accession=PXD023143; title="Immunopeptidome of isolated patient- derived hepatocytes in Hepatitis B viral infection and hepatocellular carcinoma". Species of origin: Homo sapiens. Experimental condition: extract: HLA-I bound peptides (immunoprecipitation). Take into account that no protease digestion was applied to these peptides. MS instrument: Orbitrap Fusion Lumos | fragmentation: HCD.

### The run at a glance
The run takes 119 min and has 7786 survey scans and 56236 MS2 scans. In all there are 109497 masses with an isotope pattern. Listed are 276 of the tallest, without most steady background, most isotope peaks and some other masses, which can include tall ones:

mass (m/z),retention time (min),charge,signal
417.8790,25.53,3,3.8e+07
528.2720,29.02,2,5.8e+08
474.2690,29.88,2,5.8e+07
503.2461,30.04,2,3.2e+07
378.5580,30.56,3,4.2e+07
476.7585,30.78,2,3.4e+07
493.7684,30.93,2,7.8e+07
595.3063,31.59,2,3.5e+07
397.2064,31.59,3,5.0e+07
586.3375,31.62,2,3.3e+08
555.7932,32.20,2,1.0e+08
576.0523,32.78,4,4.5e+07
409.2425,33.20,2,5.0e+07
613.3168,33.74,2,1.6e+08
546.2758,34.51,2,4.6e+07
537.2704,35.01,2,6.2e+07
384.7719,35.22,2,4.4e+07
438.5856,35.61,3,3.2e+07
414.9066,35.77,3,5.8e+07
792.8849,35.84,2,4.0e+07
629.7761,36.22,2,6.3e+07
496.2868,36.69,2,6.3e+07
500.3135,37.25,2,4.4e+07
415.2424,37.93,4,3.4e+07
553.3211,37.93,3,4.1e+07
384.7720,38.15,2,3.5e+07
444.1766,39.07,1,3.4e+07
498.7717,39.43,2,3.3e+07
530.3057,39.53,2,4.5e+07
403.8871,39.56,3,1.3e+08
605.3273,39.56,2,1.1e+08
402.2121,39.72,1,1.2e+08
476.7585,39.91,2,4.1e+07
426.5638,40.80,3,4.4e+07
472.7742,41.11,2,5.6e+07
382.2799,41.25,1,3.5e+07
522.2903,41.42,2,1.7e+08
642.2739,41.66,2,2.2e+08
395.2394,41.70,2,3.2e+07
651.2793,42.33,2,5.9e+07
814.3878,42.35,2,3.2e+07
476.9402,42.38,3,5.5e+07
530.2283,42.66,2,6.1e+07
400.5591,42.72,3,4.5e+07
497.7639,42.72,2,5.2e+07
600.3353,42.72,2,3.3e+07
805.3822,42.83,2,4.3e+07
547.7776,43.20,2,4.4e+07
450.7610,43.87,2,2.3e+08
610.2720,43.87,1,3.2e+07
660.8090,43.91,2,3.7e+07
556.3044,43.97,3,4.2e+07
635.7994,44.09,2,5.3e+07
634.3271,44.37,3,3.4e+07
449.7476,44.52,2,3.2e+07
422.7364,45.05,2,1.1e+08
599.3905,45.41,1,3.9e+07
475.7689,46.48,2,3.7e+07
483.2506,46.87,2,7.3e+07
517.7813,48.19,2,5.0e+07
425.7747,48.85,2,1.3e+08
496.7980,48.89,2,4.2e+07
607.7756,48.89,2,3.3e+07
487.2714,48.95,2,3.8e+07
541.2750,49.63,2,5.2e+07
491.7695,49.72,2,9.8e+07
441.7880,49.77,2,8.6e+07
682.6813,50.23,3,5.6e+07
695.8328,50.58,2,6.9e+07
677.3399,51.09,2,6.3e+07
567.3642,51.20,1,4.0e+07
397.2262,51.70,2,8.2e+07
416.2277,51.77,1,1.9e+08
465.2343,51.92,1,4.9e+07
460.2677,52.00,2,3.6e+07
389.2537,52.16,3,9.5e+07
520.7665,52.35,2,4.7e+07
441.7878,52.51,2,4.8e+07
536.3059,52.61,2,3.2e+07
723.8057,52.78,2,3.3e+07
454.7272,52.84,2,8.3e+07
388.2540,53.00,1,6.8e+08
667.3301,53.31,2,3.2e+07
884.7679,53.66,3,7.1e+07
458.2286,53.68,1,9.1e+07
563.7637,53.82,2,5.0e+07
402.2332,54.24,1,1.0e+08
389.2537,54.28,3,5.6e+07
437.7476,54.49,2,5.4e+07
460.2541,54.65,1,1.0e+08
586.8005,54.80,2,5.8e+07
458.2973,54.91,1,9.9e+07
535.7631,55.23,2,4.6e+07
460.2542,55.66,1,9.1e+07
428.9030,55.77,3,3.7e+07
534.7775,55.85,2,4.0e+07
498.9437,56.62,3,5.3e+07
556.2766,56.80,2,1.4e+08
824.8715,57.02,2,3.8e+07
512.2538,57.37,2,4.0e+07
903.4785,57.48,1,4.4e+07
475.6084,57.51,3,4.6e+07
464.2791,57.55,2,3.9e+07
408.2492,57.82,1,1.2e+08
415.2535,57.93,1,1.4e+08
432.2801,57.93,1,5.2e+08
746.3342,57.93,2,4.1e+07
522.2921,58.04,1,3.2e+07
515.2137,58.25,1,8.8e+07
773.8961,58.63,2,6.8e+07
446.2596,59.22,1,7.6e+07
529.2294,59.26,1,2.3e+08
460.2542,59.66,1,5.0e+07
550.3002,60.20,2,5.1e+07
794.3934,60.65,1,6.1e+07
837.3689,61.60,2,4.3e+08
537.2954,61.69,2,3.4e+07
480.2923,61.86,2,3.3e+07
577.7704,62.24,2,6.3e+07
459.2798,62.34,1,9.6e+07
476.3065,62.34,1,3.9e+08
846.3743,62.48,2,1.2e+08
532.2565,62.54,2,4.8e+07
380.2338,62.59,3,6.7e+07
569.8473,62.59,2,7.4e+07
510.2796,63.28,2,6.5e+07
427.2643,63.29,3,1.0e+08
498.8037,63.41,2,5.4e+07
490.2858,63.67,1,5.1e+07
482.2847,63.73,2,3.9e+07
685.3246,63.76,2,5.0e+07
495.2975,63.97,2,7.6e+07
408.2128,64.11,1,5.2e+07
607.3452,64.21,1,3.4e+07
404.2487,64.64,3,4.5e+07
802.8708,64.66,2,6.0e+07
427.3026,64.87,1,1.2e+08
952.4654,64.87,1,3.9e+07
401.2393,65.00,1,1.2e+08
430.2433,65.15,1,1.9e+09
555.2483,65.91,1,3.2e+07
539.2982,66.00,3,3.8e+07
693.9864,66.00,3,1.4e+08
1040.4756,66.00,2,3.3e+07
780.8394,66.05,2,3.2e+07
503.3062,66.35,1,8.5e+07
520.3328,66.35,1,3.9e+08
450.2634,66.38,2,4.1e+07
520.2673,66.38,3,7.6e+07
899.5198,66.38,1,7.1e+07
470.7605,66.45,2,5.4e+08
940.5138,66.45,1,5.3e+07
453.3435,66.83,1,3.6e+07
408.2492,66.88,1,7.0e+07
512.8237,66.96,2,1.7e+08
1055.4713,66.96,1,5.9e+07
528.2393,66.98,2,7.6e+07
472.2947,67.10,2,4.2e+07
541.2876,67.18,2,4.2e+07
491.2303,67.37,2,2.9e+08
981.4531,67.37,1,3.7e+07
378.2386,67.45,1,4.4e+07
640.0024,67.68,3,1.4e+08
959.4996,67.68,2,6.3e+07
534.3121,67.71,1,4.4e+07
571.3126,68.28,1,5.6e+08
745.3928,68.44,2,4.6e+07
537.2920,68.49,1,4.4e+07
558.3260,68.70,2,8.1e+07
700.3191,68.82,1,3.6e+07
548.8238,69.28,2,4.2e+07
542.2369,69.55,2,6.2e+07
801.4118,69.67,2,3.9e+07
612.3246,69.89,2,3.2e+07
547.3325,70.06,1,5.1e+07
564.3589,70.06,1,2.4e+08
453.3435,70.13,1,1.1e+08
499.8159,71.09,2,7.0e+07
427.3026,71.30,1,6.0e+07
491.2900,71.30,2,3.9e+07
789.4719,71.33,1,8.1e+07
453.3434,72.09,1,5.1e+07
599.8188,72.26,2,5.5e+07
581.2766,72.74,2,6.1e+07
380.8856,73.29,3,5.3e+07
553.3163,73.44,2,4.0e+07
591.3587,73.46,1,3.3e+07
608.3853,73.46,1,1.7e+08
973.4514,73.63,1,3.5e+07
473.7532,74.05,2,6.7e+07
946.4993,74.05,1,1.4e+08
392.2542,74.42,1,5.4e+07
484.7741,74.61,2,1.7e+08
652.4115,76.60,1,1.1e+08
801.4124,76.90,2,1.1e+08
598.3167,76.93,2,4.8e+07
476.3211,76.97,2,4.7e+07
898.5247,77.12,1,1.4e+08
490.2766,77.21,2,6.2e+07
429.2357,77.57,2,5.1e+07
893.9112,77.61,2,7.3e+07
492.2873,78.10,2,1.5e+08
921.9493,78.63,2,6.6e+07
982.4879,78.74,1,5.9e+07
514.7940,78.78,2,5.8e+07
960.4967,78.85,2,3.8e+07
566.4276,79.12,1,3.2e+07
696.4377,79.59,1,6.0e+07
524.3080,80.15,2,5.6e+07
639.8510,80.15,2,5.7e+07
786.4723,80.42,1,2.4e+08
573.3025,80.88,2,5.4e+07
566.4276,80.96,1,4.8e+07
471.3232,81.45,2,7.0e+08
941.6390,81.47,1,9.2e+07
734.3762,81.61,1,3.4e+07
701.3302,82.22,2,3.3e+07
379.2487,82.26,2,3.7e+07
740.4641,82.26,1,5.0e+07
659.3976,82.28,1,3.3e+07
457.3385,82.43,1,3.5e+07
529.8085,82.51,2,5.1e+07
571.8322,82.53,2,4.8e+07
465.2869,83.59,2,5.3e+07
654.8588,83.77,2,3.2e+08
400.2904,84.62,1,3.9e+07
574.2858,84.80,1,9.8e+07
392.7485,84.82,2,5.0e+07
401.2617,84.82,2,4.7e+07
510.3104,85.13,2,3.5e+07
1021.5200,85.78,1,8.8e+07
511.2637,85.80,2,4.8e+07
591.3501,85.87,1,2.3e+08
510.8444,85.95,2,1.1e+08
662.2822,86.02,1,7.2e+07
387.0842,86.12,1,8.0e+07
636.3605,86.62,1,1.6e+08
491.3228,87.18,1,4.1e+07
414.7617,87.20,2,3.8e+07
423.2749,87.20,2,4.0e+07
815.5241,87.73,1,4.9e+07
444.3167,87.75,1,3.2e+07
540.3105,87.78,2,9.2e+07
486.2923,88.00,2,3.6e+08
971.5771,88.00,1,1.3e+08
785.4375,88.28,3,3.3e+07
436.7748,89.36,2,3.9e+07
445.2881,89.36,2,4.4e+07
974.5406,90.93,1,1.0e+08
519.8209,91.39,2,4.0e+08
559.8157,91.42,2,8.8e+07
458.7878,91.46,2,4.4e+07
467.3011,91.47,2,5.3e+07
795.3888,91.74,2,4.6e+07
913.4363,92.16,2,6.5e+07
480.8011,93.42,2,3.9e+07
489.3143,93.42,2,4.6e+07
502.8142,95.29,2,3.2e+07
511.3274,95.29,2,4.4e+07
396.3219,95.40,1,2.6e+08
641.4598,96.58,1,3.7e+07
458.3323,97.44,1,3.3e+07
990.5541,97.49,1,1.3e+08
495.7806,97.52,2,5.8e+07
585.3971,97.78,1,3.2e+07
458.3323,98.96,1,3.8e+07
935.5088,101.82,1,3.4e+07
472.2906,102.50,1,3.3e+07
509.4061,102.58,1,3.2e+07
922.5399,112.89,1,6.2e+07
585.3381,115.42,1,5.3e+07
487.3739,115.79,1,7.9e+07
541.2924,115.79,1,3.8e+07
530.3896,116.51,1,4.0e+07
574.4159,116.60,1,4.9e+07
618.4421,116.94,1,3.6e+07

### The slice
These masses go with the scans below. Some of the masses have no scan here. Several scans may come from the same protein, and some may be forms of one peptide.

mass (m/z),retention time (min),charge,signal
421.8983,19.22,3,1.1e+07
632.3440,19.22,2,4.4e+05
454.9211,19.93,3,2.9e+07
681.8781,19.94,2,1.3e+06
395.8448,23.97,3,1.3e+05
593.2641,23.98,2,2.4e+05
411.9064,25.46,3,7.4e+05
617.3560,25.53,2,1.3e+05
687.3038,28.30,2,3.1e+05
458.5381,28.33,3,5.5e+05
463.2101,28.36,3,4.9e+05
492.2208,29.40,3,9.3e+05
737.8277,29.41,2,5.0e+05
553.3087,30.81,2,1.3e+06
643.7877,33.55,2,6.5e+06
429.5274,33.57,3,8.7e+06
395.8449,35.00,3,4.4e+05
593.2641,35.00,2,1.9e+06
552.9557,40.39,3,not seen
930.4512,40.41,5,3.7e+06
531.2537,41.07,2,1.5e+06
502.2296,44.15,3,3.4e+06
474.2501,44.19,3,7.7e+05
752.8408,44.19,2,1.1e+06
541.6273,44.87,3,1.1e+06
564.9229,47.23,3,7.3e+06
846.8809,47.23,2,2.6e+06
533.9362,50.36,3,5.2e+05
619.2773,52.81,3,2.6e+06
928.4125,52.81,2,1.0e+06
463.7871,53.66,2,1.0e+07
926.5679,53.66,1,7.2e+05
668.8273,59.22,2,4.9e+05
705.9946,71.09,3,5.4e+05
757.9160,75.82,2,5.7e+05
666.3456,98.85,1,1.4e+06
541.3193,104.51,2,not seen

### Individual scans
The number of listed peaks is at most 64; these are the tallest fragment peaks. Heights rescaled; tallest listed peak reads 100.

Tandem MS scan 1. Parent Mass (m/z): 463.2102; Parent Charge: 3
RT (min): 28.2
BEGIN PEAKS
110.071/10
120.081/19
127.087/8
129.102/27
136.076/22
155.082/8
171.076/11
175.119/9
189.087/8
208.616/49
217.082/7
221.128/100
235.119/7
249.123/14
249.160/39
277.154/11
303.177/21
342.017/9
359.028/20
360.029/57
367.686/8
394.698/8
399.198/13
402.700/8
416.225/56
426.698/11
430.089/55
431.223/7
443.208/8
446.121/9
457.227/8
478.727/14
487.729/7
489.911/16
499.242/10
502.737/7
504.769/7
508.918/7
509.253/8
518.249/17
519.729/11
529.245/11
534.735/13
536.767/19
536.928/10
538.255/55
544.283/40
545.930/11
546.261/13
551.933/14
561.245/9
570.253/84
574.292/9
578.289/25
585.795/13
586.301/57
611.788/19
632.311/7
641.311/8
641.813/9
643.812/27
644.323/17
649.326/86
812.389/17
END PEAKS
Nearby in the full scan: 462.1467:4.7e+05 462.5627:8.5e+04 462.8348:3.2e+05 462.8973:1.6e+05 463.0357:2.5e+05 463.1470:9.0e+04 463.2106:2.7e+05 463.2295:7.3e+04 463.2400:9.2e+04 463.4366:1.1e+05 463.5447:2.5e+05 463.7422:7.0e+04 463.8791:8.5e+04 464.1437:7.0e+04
Putative IDs:
1. TFATDDRKEGM[Oxidation]T: likely
Source protein: Enoyl-CoA hydratase, mitochondrial (ECHS1, P30084), if the peptide is right
What each peak is: immonium F at 120.081, a2 at 221.128, b2 at 249.123, y7-CH4SO++ at 394.698, y7++ at 426.698, y9-CH4SO++ at 502.737, y9++ at 534.735, y10-CH4SO++ at 538.255, y10-H2O++ at 561.245, y10++ at 570.253

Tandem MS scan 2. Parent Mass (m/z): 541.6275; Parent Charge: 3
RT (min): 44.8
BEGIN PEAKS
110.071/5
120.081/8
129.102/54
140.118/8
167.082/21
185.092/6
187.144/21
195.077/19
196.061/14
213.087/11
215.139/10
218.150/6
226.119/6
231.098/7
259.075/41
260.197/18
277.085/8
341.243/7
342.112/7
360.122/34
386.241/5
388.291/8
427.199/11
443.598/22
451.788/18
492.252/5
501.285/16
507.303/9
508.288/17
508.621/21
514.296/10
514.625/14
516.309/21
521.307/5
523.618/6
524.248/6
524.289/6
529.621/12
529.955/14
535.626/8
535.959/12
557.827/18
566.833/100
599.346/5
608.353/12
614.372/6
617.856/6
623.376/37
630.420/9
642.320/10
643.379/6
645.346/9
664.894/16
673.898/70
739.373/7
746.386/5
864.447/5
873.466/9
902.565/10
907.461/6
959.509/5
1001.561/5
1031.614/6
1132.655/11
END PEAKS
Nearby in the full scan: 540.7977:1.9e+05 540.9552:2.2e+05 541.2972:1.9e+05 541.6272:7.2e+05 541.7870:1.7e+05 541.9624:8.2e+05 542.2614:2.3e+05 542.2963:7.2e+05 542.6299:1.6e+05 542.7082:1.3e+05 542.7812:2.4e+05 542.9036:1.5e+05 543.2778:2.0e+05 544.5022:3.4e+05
Putative IDs:
1. EM[Oxidation]TLTEGSKLEKKL: confident
Source protein: Enoyl-CoA hydratase, mitochondrial (ECHS1, P30084)
What each peak is: int TL-CO at 187.144, b2-CH4SO at 213.087, int TL at 215.139, int TE at 231.098, b2-H2O at 259.075, y2 at 260.197, b2 at 277.085, b3-H2O at 360.122, int EKK at 386.241, y3 at 388.291, y8++ at 451.788, y9-H2O++ at 507.303, y9++ at 516.309, p-H2O+++ at 535.626, p-H2O+++ M+1 at 535.959, y10-H2O++ at 557.827, y10++ at 566.833, y11-H2O++ at 614.372, y11++ at 623.376, y5 at 630.420, y12-H2O++ at 664.894, y12++ at 673.898, b13++ at 746.386, y8 at 902.565, y9 at 1031.614, y10 at 1132.655

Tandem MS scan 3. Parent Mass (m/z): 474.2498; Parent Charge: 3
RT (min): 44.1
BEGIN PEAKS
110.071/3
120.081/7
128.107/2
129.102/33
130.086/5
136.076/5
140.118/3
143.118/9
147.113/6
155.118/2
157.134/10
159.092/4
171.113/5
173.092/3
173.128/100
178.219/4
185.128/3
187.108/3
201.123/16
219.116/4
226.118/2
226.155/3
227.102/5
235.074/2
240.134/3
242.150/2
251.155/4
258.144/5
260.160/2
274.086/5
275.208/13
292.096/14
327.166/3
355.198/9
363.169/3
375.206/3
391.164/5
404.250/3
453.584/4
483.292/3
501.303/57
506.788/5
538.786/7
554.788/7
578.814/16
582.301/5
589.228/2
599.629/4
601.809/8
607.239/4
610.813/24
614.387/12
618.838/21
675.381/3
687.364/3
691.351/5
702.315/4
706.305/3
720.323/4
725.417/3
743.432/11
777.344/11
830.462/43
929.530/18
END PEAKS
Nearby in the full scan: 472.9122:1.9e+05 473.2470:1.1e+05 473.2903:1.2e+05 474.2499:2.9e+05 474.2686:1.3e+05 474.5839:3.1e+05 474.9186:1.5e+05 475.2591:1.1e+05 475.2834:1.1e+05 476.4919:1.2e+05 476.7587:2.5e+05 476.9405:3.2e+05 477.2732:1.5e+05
Putative IDs:
1. SLGSM[Oxidation]VSEIPEKK: confident
Source protein: UDP-glucuronosyltransferase 1A1 (UGT1A1, P22309) (or a close relative)
What each peak is: y1-H2O at 129.102, y1-NH3 at 130.086, int LG-CO at 143.118, y1 at 147.113, int LG at 171.113, a2 at 173.128, int VS at 187.108, b2 at 201.123, int PE at 227.102, int SM[Oxidation] at 235.074, b3-H2O at 240.134, y4-H2O++ at 242.150, y4++ at 251.155, b3 at 258.144, int GSM[Oxidation]-H2O at 274.086, y2 at 275.208, int GSM[Oxidation] at 292.096, b4-H2O at 327.166, int PEK at 355.198, int GSM[Oxidation]V at 391.164, y3 at 404.250, y4-H2O at 483.292, y4 at 501.303, y9-CH4SO++ at 506.788, y9++ at 538.786, y11-CH4SO++ at 578.814, y10++ at 582.301, y11-H2O++ at 601.809, y11++ at 610.813, y5 at 614.387, y6-H2O at 725.417, y6 at 743.432, y7 at 830.462, y8 at 929.530

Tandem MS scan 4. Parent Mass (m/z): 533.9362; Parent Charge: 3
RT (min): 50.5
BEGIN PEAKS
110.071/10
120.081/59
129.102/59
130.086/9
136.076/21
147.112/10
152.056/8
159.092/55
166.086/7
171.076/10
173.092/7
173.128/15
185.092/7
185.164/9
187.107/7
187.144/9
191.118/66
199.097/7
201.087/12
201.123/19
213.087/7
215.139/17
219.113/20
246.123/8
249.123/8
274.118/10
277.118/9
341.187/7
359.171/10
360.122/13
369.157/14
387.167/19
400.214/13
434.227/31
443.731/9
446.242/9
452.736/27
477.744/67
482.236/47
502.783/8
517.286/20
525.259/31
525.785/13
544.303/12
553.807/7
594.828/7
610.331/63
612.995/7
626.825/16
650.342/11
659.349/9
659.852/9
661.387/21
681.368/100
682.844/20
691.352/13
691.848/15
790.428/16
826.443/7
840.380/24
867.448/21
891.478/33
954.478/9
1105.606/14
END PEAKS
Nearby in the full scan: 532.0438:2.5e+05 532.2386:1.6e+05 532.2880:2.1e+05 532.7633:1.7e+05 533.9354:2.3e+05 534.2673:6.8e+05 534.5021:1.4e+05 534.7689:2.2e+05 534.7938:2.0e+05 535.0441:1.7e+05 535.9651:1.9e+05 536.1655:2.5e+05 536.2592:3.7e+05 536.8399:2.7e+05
Putative IDs:
1. AFEM[Oxidation]TLTEGSKLEK: confident
Source protein: Enoyl-CoA hydratase, mitochondrial (ECHS1, P30084)
What each peak is: immonium F at 120.081, y1-H2O at 129.102, y1-NH3 at 130.086, y1 at 147.112, a2 at 191.118, b2 at 219.113, y8++ at 446.242, y9++ at 502.783, y10-H2O++ at 544.303, y11-CH4SO++ at 594.828, y11++ at 626.825, y12-CH4SO++ at 659.349, y12-CH4SO++ M+1 at 659.852, y6 at 661.387, y12++ at 691.352, y12++ M+1 at 691.848, y7 at 790.428, y8 at 891.478, y10 at 1105.606

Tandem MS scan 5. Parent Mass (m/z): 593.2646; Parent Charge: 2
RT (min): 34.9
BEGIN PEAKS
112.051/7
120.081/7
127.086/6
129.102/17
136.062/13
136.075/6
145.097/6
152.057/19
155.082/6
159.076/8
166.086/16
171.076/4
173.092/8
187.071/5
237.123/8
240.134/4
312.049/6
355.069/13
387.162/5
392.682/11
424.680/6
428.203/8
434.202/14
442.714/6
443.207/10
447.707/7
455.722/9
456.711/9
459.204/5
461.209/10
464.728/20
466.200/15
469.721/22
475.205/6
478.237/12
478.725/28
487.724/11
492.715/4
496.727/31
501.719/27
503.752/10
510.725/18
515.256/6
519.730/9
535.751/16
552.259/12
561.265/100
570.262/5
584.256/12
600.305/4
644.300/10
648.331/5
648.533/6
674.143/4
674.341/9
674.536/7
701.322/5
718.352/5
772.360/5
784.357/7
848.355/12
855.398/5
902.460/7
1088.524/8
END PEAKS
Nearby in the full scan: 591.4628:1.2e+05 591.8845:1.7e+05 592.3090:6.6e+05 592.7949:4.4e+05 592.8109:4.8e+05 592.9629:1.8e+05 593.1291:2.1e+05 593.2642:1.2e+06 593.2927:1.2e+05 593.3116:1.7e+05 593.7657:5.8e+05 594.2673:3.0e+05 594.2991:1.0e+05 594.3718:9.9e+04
Putative IDs:
1. DDRKEGM[Oxidation]TAF: confident
Source protein: Enoyl-CoA hydratase, mitochondrial (ECHS1, P30084)
What each peak is: immonium F at 120.081, y1 at 166.086, y2 at 237.123, b3 at 387.162, b7++ at 424.680, b8-H2O++ at 466.200, y8-NH3++ at 469.721, b8++ at 475.205, y8++ at 478.237, b9-H2O++ at 501.719, y9-CH4SO++ at 503.752, b9++ at 510.725, b4 at 515.256, y9++ at 535.751, p-CH4SO++ at 561.265, p-H2O++ at 584.256, b5 at 644.300, b6 at 701.322, b7-CH4SO at 784.357, b7 at 848.355

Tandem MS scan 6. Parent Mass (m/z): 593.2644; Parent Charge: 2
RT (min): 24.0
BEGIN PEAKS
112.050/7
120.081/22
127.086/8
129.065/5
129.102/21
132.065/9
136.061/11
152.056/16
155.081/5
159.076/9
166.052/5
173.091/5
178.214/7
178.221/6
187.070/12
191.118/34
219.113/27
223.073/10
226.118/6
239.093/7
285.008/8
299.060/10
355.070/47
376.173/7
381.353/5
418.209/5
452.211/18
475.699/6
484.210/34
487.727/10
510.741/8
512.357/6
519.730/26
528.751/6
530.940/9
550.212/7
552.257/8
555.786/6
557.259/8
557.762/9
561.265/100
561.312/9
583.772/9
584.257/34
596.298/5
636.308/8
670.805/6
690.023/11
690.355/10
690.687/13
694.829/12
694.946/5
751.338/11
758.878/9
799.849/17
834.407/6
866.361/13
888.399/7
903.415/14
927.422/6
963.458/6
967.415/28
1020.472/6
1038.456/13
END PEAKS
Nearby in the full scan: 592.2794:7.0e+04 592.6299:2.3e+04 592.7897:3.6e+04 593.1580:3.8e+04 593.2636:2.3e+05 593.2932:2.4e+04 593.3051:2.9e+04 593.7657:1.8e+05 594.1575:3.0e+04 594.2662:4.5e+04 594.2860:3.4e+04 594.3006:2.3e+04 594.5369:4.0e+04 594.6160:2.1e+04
Putative IDs:
1. FATDDRKEGM[Oxidation]: confident
Source protein: Enoyl-CoA hydratase, mitochondrial (ECHS1, P30084)
What each peak is: immonium F at 120.081, y2-CH4SO at 159.076, y1 at 166.052, a2 at 191.118, b2 at 219.113, y2 at 223.073, y6++ at 376.173, y8-CH4SO++ at 452.211, y8-NH3++ at 475.699, y8++ at 484.210, y9-CH4SO++ at 487.727, b9++ at 510.741, y9++ at 519.730, b5 at 550.212, p-CH4SO++ at 561.265, p-H2O++ at 584.257, y5 at 636.308, y6 at 751.338, b7 at 834.407, y7 at 866.361, y8-CH4SO at 903.415, b8 at 963.458, y8 at 967.415, b9 at 1020.472, y9 at 1038.456

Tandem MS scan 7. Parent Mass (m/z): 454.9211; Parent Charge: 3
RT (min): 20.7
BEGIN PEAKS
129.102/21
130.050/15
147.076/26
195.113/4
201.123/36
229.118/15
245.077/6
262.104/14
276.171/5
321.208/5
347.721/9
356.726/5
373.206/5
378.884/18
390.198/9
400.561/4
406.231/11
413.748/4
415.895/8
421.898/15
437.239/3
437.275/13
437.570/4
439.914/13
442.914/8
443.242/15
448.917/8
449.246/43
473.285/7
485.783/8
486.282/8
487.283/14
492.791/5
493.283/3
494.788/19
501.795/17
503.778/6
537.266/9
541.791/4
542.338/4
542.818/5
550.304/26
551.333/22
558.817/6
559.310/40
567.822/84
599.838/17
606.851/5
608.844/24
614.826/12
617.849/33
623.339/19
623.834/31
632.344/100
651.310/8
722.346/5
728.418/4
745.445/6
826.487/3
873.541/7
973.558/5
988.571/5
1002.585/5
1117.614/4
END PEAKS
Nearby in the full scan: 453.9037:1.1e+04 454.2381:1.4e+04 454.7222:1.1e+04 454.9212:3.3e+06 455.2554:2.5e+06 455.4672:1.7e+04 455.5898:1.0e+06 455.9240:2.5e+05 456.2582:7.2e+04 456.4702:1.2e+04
Putative IDs:
1. VEKRKANFKDQ: confident
Source protein: Enoyl-CoA hydratase, mitochondrial (ECHS1, P30084)
What each peak is: y1-NH3 at 130.050, y1 at 147.076, a2 at 201.123, b2 at 229.118, y2-NH3 at 245.077, y2 at 262.104, int FK at 276.171, b5++ at 321.208, b6-H2O++ at 347.721, b6++ at 356.726, y9+++ at 378.884, y3 at 390.198, b7++ at 413.748, y10+++ at 421.898, p-H2O+++ at 448.917, p-NH3+++ at 449.246, b8++ at 487.283, y8++ at 503.778, y4 at 537.266, int EKRK at 542.338, b9-NH3++ at 542.818, b9++ at 551.333, y9-H2O++ at 558.817, y9-NH3++ at 559.310, y9++ at 567.822, b10-H2O++ at 599.838, b10++ at 608.844, y10-H2O++ at 623.339, y10-NH3++ at 623.834, y10++ at 632.344, y5 at 651.310, y6 at 722.346, b7 at 826.487, b8 at 973.558, y9-NH3 at 1117.614

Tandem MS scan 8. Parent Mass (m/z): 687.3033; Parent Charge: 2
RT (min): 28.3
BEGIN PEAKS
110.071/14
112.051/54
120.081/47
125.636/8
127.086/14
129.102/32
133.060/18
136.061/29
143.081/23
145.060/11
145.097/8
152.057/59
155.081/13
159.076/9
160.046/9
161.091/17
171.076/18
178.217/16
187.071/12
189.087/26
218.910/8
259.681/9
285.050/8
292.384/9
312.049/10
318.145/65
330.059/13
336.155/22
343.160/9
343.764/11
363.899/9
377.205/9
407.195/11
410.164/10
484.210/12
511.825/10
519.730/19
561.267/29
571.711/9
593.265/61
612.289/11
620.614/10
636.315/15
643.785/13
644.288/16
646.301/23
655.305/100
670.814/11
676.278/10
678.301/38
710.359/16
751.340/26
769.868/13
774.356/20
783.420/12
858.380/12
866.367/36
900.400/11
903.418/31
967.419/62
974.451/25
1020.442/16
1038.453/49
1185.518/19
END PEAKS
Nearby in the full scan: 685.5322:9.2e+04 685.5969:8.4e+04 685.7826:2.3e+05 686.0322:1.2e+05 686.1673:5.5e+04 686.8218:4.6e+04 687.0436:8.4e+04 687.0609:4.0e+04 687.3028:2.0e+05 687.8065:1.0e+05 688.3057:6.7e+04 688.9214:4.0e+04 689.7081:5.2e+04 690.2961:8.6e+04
Against scan 6, this peptide measures about 188.08 Da heavier. Shared peaks include that scan's y5, y6, y7, y8, y8++, y9 and y9++. Shifted by that mass: that scan's b2 to 407.195 (b4 here).
Putative IDs:
1. STFATDDRKEGM[Oxidation]: confident
Source protein: Enoyl-CoA hydratase, mitochondrial (ECHS1, P30084)
What each peak is: immonium F at 120.081, y2-CH4SO at 159.076, a2 at 161.091, b2-H2O at 171.076, int EG at 187.071, b2 at 189.087, b3-H2O at 318.145, b3 at 336.155, b4 at 407.195, y8++ at 484.210, y9++ at 519.730, y10-CH4SO++ at 561.267, y10++ at 593.265, y5 at 636.315, y11++ at 643.785, y11++ M+1 at 644.288, p-CH4SO++ at 655.305, p-H2O++ at 678.301, y6 at 751.340, y7 at 866.367, y8-CH4SO at 903.418, y8 at 967.419, y9-CH4SO at 974.451, y9-H2O at 1020.442, y9 at 1038.453, y10 at 1185.518

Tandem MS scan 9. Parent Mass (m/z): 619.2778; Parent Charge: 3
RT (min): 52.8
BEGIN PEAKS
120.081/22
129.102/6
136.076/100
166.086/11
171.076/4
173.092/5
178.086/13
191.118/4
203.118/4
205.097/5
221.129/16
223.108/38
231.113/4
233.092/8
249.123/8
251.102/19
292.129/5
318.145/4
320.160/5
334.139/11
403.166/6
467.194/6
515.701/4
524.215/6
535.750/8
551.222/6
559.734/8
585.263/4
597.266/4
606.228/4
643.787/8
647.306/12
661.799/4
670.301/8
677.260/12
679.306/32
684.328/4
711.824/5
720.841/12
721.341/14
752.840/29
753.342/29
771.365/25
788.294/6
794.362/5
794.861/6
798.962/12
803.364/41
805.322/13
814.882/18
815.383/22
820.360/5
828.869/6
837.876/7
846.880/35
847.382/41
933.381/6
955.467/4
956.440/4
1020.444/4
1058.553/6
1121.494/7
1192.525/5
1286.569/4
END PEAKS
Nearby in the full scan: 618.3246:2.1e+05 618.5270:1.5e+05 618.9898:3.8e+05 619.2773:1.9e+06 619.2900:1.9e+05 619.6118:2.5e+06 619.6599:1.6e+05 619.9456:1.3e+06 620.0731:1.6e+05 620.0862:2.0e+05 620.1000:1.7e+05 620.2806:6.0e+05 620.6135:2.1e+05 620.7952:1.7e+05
Putative IDs:
1. YSTFATDDRKEGM[Oxidation]TAF: confident
Source protein: Enoyl-CoA hydratase, mitochondrial (ECHS1, P30084)
What each peak is: immonium F at 120.081, immonium Y at 136.076, y1 at 166.086, int AT at 173.092, int TF-CO at 221.129, a2 at 223.108, int TF-H2O at 231.113, b2-H2O at 233.092, int TF at 249.123, b2 at 251.102, y3-H2O at 320.160, b3-H2O at 334.139, y4-H2O at 467.194, y5-H2O at 524.215, y9++ at 535.750, y11++ at 643.787, y12-CH4SO++ at 647.306, y12-H2O++ at 670.301, y12++ at 679.306, y13-CH4SO++ at 720.841, y13-CH4SO++ M+1 at 721.341, y13++ at 752.840, y13++ M+1 at 753.342, y14-CH4SO++ at 771.365, y14-H2O++ at 794.362, y14-H2O++ M+1 at 794.861, y14++ at 803.364, y15-CH4SO++ at 814.882, y15-CH4SO++ M+1 at 815.383, y15-H2O++ at 837.876, y15++ at 846.880, y15++ M+1 at 847.382, y8 at 955.467, y11 at 1286.569

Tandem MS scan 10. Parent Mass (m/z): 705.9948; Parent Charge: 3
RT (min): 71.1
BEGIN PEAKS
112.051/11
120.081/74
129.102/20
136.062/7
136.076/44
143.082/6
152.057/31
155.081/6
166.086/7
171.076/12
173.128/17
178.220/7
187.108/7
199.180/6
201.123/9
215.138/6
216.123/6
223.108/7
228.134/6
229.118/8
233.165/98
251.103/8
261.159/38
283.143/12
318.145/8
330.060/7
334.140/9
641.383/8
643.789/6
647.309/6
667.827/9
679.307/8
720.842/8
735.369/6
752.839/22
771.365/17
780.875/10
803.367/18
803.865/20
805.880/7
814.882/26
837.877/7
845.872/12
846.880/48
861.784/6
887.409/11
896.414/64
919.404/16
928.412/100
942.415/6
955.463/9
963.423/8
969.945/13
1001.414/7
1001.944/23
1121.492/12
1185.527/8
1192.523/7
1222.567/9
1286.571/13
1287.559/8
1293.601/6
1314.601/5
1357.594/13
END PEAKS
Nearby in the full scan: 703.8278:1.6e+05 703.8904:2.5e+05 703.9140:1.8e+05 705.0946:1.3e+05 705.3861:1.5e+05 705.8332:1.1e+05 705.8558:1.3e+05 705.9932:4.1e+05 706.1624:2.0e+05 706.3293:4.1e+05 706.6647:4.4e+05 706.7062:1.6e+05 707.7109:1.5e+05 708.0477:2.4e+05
Compared with scan 9, this peptide measures about 260.15 Da heavier. Shared peaks include scan 9's y1, y8, y11, y11++, y12++, y13++, y14++ and y15++.
Putative IDs:
1. LFYSTFATDDRKEGM[Oxidation]TAF: confident
Source protein: Enoyl-CoA hydratase, mitochondrial (ECHS1, P30084)
What each peak is: immonium F at 120.081, immonium Y at 136.076, y1 at 166.086, int YS-CO at 223.108, a2 at 233.165, int YS at 251.103, b2 at 261.159, y11++ at 643.789, y12-CH4SO++ at 647.309, y12++ at 679.307, y13-CH4SO++ at 720.842, y7-CH4SO at 735.369, y13++ at 752.839, y14-CH4SO++ at 771.365, y14++ at 803.367, y14++ M+1 at 803.865, y15-CH4SO++ at 814.882, y15-H2O++ at 837.877, y15++ at 846.880, y16-CH4SO++ at 896.414, y16-H2O++ at 919.404, y16++ at 928.412, y8 at 955.463, y17-CH4SO++ at 969.945, y17++ at 1001.944, y10 at 1185.527, y11-CH4SO at 1222.567, y11 at 1286.571, y12-CH4SO at 1293.601, y12 at 1357.594

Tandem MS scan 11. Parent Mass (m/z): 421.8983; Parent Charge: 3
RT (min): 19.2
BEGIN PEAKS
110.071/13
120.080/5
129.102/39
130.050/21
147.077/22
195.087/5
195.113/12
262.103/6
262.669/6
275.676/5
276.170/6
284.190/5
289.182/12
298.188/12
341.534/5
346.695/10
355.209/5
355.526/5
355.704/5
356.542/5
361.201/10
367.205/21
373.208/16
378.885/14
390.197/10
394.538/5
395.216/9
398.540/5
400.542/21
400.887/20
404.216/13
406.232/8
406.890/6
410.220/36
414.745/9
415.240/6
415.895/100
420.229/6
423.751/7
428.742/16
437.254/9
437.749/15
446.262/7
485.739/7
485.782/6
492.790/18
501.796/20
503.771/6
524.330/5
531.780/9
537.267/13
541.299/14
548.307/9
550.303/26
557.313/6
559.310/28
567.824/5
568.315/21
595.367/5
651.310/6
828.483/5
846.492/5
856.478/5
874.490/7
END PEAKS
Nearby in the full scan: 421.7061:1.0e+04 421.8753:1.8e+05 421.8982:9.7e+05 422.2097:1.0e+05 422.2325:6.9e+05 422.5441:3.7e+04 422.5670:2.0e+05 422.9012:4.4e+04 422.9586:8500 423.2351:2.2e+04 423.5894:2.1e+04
Against scan 7, the neutral mass is about 99.07 Da lighter. The peaks in common include scan 7's y1, y2, y3, y4, y5, y8++, y9++ and y9+++. Moved by the same mass, divided by the ion's charge: scan 7's b8 to 874.490 (b7 here), b8++ to 437.749 (b7++ here), b9++ to 501.796 (b8++ here), b10++ to 559.310 (b9++ here).
Putative IDs:
1. EKRKANFKDQ: confident
Source protein: Enoyl-CoA hydratase, mitochondrial (ECHS1, P30084)
What each peak is: immonium F at 120.080, y1-NH3 at 130.050, y1 at 147.077, y2 at 262.103, b4-H2O++ at 262.669, int FK at 276.170, b5-H2O++ at 298.188, b6-H2O++ at 355.209, b6-NH3++ at 355.704, y9+++ at 378.885, y3 at 390.197, p-H2O+++ at 415.895, b7-H2O++ at 428.742, b7++ at 437.749, b8-H2O++ at 492.790, b8++ at 501.796, y8++ at 503.771, b4-H2O at 524.330, y4 at 537.267, b9-H2O++ at 550.303, b9++ at 559.310, y9++ at 567.824, b5-H2O at 595.367, y5 at 651.310, a7 at 846.492, b7-H2O at 856.478, b7 at 874.490

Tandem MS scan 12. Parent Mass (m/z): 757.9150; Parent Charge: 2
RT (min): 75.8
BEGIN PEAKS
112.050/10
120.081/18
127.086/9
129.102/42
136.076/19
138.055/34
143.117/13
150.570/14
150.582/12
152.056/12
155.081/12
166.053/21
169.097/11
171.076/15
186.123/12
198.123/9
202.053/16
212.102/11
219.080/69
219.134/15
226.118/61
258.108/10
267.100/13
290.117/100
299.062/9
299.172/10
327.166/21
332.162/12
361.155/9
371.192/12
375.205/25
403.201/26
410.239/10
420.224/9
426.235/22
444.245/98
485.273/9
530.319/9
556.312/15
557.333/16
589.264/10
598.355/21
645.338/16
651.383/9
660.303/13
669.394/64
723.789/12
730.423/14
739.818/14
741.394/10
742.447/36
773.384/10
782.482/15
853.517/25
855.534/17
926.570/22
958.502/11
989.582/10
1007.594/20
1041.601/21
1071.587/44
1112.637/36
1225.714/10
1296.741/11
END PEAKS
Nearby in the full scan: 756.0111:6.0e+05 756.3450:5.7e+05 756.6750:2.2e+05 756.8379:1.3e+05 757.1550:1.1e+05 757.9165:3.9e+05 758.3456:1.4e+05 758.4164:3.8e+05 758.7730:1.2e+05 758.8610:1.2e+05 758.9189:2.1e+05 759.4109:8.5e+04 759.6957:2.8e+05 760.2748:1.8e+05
Putative IDs:
1. AM[Oxidation]AIADALGKIPQTV: confident
Source protein: UDP-glucuronosyltransferase 1A1 (UGT1A1, P22309) (or a close relative)
What each peak is: b2-CH4SO at 155.081, int GK at 186.123, b2 at 219.080, y2 at 219.134, b3-CH4SO at 226.118, int ADA at 258.108, b3 at 290.117, int PQT at 327.166, int M[Oxidation]AI at 332.162, int AIAD at 371.192, a4 at 375.205, b4 at 403.201, b5-CH4SO at 410.239, y4-H2O at 426.235, y4 at 444.245, y5 at 557.333, b6 at 589.264, b7 at 660.303, y7 at 742.447, b8 at 773.384, y8 at 855.534, y9 at 926.570, b10 at 958.502, b11-CH4SO at 1007.594, y10 at 1041.601, b11 at 1071.587, y11 at 1112.637, y12 at 1225.714, y13 at 1296.741

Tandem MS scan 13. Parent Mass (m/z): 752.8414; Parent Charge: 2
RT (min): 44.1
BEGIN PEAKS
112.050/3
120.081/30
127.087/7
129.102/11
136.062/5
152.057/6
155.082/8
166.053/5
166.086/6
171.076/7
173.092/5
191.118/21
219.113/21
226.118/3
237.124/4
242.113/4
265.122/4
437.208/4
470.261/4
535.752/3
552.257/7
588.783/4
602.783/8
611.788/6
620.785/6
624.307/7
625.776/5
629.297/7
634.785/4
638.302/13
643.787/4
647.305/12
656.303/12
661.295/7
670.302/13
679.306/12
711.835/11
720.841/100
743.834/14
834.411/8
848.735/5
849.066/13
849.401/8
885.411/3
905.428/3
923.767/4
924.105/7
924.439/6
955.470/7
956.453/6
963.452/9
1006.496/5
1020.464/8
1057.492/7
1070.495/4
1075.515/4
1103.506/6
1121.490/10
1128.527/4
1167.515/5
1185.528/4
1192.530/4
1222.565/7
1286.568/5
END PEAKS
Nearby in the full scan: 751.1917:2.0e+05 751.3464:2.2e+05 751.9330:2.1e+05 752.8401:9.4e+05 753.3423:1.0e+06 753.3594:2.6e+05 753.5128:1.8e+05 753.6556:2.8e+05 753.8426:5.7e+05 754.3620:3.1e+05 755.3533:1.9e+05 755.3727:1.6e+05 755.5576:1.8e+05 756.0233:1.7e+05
Against scan 5, the neutral mass is about 319.15 Da heavier. The peaks in common include scan 5's y1, y2 and y9++. Shifted by that mass, divided by the ion's charge: scan 5's b4 to 834.411 (b7 here), b5 to 963.452 (b8 here), b7 to 1167.515 (b10 here), b8++ to 634.785 (b11++ here), b9++ to 670.302 (b12++ here).
Putative IDs:
1. FATDDRKEGM[Oxidation]TAF: confident
Source protein: Enoyl-CoA hydratase, mitochondrial (ECHS1, P30084)
What each peak is: immonium F at 120.081, y1 at 166.086, a2 at 191.118, b2 at 219.113, y2 at 237.124, y9++ at 535.752, y11-CH4SO++ at 611.788, b11-H2O++ at 625.776, b11++ at 634.785, y11++ at 643.787, y12-CH4SO++ at 647.305, b12-H2O++ at 661.295, b12++ at 670.302, y12++ at 679.306, p-CH4SO++ at 720.841, p-H2O++ at 743.834, b7 at 834.411, y8 at 955.470, b8 at 963.452, y9-CH4SO at 1006.496, y9 at 1070.495, b10-CH4SO at 1103.506, b10 at 1167.515, y10 at 1185.528, y11-CH4SO at 1222.565, y11 at 1286.568

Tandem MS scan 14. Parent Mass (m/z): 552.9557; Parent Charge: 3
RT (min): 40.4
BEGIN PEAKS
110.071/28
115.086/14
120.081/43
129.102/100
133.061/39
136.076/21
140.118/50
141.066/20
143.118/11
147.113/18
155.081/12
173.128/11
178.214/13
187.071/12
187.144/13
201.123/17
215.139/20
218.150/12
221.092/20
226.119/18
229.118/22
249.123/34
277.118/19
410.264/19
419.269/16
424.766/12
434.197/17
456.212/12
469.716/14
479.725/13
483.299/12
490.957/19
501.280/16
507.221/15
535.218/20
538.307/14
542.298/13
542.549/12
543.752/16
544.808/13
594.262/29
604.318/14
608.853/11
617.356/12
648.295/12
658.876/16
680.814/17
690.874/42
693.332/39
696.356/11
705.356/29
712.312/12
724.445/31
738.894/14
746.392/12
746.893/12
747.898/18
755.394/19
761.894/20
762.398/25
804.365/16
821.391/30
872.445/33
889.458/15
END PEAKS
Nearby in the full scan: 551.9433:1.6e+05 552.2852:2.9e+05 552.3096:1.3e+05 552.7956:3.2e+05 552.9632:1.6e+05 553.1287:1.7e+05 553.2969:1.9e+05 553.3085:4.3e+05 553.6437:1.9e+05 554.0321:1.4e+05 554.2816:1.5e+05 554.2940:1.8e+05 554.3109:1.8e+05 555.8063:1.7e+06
Putative IDs:
1. FEM[Oxidation]TLTEGSKLEKK: probable
Source protein: Enoyl-CoA hydratase, mitochondrial (ECHS1, P30084)
What each peak is: immonium F at 120.081, y1-H2O at 129.102, y1 at 147.113, a2 at 249.123, b2 at 277.118, y9-H2O++ at 501.280, y11++ at 617.356, y12-CH4SO++ at 658.876, y12++ at 690.874, y13-H2O++ at 746.392, y13-H2O++ M+1 at 746.893, y13++ at 755.394

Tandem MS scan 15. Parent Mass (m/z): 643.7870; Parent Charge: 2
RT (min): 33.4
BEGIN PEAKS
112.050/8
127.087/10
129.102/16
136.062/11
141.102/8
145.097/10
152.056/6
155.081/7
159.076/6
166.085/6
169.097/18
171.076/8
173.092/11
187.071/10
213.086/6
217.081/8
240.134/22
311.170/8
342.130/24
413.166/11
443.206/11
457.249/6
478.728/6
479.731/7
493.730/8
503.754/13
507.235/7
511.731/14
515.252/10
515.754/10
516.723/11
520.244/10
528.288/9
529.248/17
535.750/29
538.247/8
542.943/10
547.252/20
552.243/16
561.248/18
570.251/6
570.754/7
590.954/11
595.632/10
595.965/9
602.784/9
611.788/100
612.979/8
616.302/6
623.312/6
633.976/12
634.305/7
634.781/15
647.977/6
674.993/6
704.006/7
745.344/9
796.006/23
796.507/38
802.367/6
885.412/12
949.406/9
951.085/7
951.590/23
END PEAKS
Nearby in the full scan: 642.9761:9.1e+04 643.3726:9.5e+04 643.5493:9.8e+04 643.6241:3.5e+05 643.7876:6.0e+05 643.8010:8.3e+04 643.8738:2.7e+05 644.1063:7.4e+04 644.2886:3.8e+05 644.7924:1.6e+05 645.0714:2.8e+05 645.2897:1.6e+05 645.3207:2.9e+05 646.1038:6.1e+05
Against scan 5, the neutral mass is about 101.04 Da heavier. The peaks in common include scan 5's y1 and y9++. Shifted by that mass, divided by the ion's charge: scan 5's b4 to 616.302 (b5 here), b5 to 745.344 (b6 here), b6 to 802.367 (b7 here), b7 to 949.406 (b8 here), b9++ to 561.248 (b10++ here).
Putative IDs:
1. TDDRKEGM[Oxidation]TAF: confident
Source protein: Enoyl-CoA hydratase, mitochondrial (ECHS1, P30084)
What each peak is: y1 at 166.085, b2 at 217.081, y9-CH4SO++ at 503.754, b9-H2O++ at 516.723, y9++ at 535.750, b10-H2O++ at 552.243, b10++ at 561.248, p-CH4SO++ at 611.788, b5 at 616.302, p-H2O++ at 634.781, b6 at 745.344, b7 at 802.367, b8 at 949.406

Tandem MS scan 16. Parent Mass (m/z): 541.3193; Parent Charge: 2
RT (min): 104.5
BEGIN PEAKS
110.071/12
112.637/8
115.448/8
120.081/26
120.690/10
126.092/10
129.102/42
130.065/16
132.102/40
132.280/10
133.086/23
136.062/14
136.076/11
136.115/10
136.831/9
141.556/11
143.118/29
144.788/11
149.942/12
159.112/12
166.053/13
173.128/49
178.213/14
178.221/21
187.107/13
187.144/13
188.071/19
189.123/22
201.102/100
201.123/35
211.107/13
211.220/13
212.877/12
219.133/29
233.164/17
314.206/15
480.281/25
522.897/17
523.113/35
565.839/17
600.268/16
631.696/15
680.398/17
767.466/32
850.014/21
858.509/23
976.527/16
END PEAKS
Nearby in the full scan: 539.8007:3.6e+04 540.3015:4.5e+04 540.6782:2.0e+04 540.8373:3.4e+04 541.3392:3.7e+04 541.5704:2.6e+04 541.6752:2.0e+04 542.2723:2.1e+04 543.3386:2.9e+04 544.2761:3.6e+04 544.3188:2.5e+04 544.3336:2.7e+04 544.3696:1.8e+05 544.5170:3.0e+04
Putative IDs: not identified

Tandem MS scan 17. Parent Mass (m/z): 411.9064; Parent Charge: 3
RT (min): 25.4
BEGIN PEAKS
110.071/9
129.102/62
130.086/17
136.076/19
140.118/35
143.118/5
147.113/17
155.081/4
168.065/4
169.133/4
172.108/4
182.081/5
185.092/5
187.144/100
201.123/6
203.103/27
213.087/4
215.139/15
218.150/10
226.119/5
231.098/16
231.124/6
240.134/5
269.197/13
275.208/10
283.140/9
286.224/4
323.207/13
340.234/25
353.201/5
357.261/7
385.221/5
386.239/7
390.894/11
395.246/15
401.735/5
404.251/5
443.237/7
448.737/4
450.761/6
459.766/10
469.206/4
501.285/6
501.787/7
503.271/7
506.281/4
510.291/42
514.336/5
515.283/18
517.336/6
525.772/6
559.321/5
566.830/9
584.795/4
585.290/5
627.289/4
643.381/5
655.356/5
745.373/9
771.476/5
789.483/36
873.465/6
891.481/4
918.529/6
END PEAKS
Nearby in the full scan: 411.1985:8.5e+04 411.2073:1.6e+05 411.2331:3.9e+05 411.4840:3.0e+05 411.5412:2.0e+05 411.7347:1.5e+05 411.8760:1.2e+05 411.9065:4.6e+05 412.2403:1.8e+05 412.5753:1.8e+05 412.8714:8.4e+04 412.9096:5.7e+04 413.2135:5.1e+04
Putative IDs:
1. TLTEGSKLEKK: confident
Source protein: Enoyl-CoA hydratase, mitochondrial (ECHS1, P30084)
What each peak is: y1-H2O at 129.102, y1-NH3 at 130.086, y1 at 147.113, a2 at 187.144, int TE-CO at 203.103, int TE-H2O at 213.087, b2 at 215.139, int TE at 231.098, y2 at 275.208, y3-H2O at 386.239, y7++ at 395.246, y3 at 404.251, y8-H2O++ at 450.761, y8++ at 459.766, y9-H2O++ at 501.285, y9-H2O++ M+1 at 501.787, y9++ at 510.291, y4 at 517.336, y10++ at 566.830, y7-H2O at 771.476, y7 at 789.483, y8 at 918.529

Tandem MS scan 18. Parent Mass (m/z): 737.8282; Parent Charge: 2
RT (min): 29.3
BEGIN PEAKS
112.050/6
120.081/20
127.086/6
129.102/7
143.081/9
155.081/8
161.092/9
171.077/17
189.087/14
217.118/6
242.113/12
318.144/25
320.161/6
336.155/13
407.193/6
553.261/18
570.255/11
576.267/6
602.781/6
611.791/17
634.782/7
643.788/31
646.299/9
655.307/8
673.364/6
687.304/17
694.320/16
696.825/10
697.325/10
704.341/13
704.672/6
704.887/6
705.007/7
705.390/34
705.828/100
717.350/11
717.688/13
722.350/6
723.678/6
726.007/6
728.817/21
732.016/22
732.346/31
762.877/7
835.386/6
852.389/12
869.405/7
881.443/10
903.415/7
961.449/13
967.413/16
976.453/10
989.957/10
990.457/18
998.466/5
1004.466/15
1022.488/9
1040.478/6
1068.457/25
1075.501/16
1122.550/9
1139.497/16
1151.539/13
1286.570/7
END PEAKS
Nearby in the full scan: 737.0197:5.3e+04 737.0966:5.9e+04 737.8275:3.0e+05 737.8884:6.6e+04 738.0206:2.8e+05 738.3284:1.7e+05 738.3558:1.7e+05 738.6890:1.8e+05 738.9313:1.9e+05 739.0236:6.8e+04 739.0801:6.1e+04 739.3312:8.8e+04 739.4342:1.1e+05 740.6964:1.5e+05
Against scan 8, the neutral mass is about 101.05 Da heavier. Recurring here: that scan's b2, b3 and b4. Moved by the same mass, divided by the ion's charge: scan 8's y6 to 852.389 (y7 here), y7 to 967.413 (y8 here), y8 to 1068.457 (y9 here), y9 to 1139.497 (y10 here), y9++ to 570.255 (y10++ here).
Putative IDs:
1. STFATDDRKEGM[Oxidation]T: confident
Source protein: Enoyl-CoA hydratase, mitochondrial (ECHS1, P30084)
What each peak is: immonium F at 120.081, a2 at 161.092, b2-H2O at 171.077, b2 at 189.087, b3-H2O at 318.144, int TFA at 320.161, b3 at 336.155, b4 at 407.193, y10++ at 570.255, b10++ at 576.267, y11-CH4SO++ at 611.791, y11-H2O++ at 634.782, y11++ at 643.788, y6-CH4SO at 673.364, y12++ at 694.320, p-CH4SO++ at 705.828, p-H2O++ at 728.817, y7 at 852.389, y8-CH4SO at 903.415, y8 at 967.413, b9-H2O at 1004.466, b9 at 1022.488, y9 at 1068.457, y10-CH4SO at 1075.501, y10 at 1139.497, b10 at 1151.539, y11 at 1286.570

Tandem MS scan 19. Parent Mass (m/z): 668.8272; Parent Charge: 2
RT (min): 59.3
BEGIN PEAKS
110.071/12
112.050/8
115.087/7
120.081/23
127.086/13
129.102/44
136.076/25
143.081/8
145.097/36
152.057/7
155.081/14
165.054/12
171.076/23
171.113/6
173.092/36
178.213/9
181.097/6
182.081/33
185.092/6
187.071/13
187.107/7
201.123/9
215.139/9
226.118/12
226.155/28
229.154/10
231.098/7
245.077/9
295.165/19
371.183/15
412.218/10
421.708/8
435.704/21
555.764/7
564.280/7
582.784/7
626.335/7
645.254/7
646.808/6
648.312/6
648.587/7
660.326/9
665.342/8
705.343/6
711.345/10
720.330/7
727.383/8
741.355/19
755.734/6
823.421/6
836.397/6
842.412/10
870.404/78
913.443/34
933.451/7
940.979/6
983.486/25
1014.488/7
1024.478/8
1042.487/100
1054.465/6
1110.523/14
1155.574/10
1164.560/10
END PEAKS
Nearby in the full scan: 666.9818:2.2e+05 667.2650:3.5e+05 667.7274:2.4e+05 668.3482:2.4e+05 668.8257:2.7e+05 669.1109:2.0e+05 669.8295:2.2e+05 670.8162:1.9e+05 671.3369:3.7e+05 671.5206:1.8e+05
Putative IDs: none found

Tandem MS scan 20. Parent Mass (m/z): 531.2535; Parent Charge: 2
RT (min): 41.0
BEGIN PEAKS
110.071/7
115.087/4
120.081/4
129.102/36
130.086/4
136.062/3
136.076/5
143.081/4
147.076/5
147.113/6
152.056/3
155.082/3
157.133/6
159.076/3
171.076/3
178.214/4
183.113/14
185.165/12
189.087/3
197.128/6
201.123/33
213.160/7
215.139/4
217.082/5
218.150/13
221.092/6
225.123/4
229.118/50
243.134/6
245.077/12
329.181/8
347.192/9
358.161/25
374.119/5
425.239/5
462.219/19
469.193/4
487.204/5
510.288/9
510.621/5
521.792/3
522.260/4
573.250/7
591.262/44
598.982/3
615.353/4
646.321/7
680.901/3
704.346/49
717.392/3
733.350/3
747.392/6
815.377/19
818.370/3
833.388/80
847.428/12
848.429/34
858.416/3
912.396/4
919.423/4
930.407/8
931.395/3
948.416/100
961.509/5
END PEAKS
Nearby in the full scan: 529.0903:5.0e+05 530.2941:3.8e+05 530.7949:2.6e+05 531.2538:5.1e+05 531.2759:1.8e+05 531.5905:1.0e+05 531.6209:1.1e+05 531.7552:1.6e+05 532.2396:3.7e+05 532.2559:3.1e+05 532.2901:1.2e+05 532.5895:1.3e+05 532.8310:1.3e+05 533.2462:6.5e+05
Putative IDs:
1. LDELEDEAK: confident
Source protein: Cytochrome c oxidase assembly factor 3 homolog, mitochondrial (COA3, Q9Y2R0)
What each peak is: y1-H2O at 129.102, y1-NH3 at 130.086, y1 at 147.113, a2 at 201.123, int EL-CO at 215.139, int DE-CO at 217.082, y2 at 218.150, int EL-H2O at 225.123, b2 at 229.118, int EL at 243.134, int DE at 245.077, y3-H2O at 329.181, y3 at 347.192, b3 at 358.161, int EDE at 374.119, y4 at 462.219, int DELE at 487.204, y5-H2O at 573.250, y5 at 591.262, y6 at 704.346, y7-H2O at 815.377, y7 at 833.388, y8-H2O at 930.407, y8-NH3 at 931.395, y8 at 948.416

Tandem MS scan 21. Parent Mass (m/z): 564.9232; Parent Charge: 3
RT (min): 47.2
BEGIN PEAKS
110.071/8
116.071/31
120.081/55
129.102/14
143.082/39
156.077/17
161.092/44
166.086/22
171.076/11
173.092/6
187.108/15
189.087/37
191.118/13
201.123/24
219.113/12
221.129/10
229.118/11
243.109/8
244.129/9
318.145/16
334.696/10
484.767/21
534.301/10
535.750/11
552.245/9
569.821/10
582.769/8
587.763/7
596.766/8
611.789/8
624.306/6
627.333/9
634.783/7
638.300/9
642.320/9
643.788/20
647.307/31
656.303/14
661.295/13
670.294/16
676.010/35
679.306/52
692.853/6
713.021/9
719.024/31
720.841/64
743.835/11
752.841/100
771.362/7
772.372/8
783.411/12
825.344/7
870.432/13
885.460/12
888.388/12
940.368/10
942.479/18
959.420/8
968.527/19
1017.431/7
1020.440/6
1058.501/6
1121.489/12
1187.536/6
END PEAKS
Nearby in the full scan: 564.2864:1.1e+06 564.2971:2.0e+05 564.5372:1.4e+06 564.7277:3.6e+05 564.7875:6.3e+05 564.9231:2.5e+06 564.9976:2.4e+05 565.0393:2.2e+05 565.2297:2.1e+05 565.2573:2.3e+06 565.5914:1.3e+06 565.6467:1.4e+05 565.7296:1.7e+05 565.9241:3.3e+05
Compared with scan 9, this peptide measures about 163.06 Da lighter. The peaks in common include that scan's y1, y9++, y11++, y12++ and y13++.
Putative IDs:
1. STFATDDRKEGM[Oxidation]TAF: probable
Source protein: Enoyl-CoA hydratase, mitochondrial (ECHS1, P30084)
What each peak is: immonium F at 120.081, a2 at 161.092, y1 at 166.086, b2-H2O at 171.076, b2 at 189.087, y2-H2O at 219.113, b3-H2O at 318.145, y9++ at 535.750, y11-CH4SO++ at 611.789, y11-H2O++ at 634.783, y11++ at 643.788, y12-CH4SO++ at 647.307, y12-H2O++ at 670.294, y12++ at 679.306, y13-CH4SO++ at 720.841, y13-H2O++ at 743.835, y13++ at 752.841

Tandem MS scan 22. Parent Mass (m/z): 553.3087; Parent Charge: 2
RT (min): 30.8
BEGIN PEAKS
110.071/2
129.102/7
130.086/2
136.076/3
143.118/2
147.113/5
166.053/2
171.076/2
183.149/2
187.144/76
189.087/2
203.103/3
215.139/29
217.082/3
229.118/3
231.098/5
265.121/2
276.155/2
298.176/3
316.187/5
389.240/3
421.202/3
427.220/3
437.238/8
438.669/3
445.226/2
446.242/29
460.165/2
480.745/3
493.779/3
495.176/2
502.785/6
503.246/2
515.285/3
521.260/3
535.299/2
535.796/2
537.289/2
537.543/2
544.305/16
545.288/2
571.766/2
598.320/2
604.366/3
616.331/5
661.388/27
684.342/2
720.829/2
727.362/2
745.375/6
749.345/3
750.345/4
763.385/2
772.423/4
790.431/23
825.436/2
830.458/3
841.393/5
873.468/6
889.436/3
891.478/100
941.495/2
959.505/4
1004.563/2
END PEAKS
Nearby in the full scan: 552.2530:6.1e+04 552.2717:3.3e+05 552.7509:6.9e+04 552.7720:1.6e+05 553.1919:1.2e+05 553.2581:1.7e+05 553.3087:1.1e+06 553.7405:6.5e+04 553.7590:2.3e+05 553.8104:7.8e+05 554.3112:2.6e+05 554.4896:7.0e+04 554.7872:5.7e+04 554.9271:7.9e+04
Against scan 17, this peptide measures about 128.09 Da lighter. The peaks in common include that scan's b2 and y1. Moved by the same mass, divided by the ion's charge: that scan's y3 to 276.155 (y2 here), y4 to 389.240 (y3 here), y7 to 661.388 (y6 here), y8 to 790.431 (y7 here), y9++ to 446.242 (y8++ here).
Putative IDs:
1. TLTEGSKLEK: confident
Source protein: Enoyl-CoA hydratase, mitochondrial (ECHS1, P30084)
What each peak is: y1-H2O at 129.102, y1-NH3 at 130.086, y1 at 147.113, a2 at 187.144, int TE-CO at 203.103, b2 at 215.139, int TE at 231.098, y2 at 276.155, b3-H2O at 298.176, b3 at 316.187, y3 at 389.240, b4-H2O at 427.220, y8-H2O++ at 437.238, b4 at 445.226, y8++ at 446.242, y9-H2O++ at 493.779, y9++ at 502.785, p-H2O++ at 544.305, y5 at 604.366, y6 at 661.388, y7-H2O at 772.423, y7 at 790.431, b8 at 830.458, y8-H2O at 873.468, y8 at 891.478, b9-H2O at 941.495, b9 at 959.505, y9 at 1004.563

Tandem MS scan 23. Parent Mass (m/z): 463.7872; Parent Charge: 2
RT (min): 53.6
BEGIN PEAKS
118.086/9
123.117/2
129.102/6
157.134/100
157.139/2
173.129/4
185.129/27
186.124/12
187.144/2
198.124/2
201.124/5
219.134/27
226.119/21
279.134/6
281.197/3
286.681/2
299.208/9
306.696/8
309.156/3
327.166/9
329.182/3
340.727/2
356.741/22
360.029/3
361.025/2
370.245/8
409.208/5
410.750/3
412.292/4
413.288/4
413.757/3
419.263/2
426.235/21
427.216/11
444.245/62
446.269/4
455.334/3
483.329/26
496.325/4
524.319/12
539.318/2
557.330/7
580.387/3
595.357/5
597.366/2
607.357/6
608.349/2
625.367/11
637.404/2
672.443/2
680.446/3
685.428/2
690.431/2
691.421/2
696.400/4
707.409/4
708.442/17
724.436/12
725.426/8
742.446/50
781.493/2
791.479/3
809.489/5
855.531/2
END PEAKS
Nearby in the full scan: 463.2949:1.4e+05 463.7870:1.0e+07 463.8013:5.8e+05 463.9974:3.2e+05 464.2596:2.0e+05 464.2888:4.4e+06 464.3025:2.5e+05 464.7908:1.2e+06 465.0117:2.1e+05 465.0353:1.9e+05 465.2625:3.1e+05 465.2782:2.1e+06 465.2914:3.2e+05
Compared with scan 12, this peptide measures about 588.26 Da lighter. Shared peaks include that scan's y2, y4, y5, y7 and y8. Moved by the same mass: scan 12's b8 to 185.129 (b2 here), b10 to 370.245 (b4 here), b11 to 483.329 (b5 here).
Putative IDs:
1. ALGKIPQTV: confident
Source protein: UDP-glucuronosyltransferase 1A1 (UGT1A1, P22309) (or a close relative)
What each peak is: y1 at 118.086, a2 at 157.134, b2 at 185.129, int GK at 186.124, int PQ-CO at 198.124, y2-H2O at 201.124, y2 at 219.134, int PQ at 226.119, int LGK at 299.208, int PQT-H2O at 309.156, int PQT at 327.166, y3-H2O at 329.182, b4 at 370.245, int LGKI at 412.292, y8-H2O++ at 419.263, y4-H2O at 426.235, y4-NH3 at 427.216, y4 at 444.245, a5 at 455.334, b5 at 483.329, y5-H2O at 539.318, y5 at 557.330, b6 at 580.387, a7 at 680.446, y6 at 685.428, b7-H2O at 690.431, b7 at 708.442, y7-H2O at 724.436, y7-NH3 at 725.426, y7 at 742.446, a8 at 781.493, b8-H2O at 791.479, b8 at 809.489, y8 at 855.531

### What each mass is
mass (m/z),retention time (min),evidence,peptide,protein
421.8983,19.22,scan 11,EKRKANFKDQ,ECHS1
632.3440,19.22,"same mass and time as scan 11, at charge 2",EKRKANFKDQ,ECHS1
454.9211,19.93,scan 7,VEKRKANFKDQ,ECHS1
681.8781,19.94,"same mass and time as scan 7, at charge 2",VEKRKANFKDQ,ECHS1
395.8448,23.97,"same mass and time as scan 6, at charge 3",FATDDRKEGM[Oxidation],ECHS1
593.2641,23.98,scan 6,FATDDRKEGM[Oxidation],ECHS1
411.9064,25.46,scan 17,TLTEGSKLEKK,ECHS1
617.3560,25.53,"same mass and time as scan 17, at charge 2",TLTEGSKLEKK,ECHS1
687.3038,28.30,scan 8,STFATDDRKEGM[Oxidation],ECHS1
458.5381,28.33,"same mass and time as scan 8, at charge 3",STFATDDRKEGM[Oxidation],ECHS1
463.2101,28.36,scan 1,TFATDDRKEGM[Oxidation]T (uncertain),"ECHS1, if the peptide is right"
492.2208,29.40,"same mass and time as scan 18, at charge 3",STFATDDRKEGM[Oxidation]T,ECHS1
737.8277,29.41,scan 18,STFATDDRKEGM[Oxidation]T,ECHS1
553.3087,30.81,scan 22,TLTEGSKLEK,ECHS1
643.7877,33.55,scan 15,TDDRKEGM[Oxidation]TAF,ECHS1
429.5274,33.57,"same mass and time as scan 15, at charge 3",TDDRKEGM[Oxidation]TAF,ECHS1
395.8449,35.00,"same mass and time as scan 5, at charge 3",DDRKEGM[Oxidation]TAF,ECHS1
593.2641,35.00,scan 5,DDRKEGM[Oxidation]TAF,ECHS1
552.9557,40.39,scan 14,FEM[Oxidation]TLTEGSKLEKK,ECHS1
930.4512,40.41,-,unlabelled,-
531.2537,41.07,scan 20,LDELEDEAK,COA3
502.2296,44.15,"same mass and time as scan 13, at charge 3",FATDDRKEGM[Oxidation]TAF,ECHS1
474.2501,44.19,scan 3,SLGSM[Oxidation]VSEIPEKK,UGT1A1 (or a close relative)
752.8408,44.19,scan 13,FATDDRKEGM[Oxidation]TAF,ECHS1
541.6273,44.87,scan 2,EM[Oxidation]TLTEGSKLEKKL,ECHS1
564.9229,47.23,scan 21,STFATDDRKEGM[Oxidation]TAF,ECHS1
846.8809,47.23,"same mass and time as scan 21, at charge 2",STFATDDRKEGM[Oxidation]TAF,ECHS1
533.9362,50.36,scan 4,AFEM[Oxidation]TLTEGSKLEK,ECHS1
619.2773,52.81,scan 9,YSTFATDDRKEGM[Oxidation]TAF,ECHS1
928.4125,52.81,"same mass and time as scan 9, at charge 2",YSTFATDDRKEGM[Oxidation]TAF,ECHS1
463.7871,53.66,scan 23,ALGKIPQTV,UGT1A1 (or a close relative)
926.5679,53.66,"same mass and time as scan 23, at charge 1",ALGKIPQTV,UGT1A1 (or a close relative)
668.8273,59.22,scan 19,unlabelled,-
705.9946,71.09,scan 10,LFYSTFATDDRKEGM[Oxidation]TAF,ECHS1
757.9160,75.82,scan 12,AM[Oxidation]AIADALGKIPQTV,UGT1A1 (or a close relative)
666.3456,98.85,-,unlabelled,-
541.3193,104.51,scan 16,unlabelled,-

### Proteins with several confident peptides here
- Scans 2, 4, 5, 6, 7, 8, 9, 10, 11, 13, 14, 15, 17, 18, 21 and 22: 16 peptides of Enoyl-CoA hydratase, mitochondrial (ECHS1, P30084). These scans cover residues 247-290 of its 290 residues. Scan 1 may belong here too.
- Scans 3, 12 and 23: 3 peptides of UDP-glucuronosyltransferase 1A1 (UGT1A1, P22309). These scans cover residues 306-333 of its 533 residues. Each could also come from a close relative.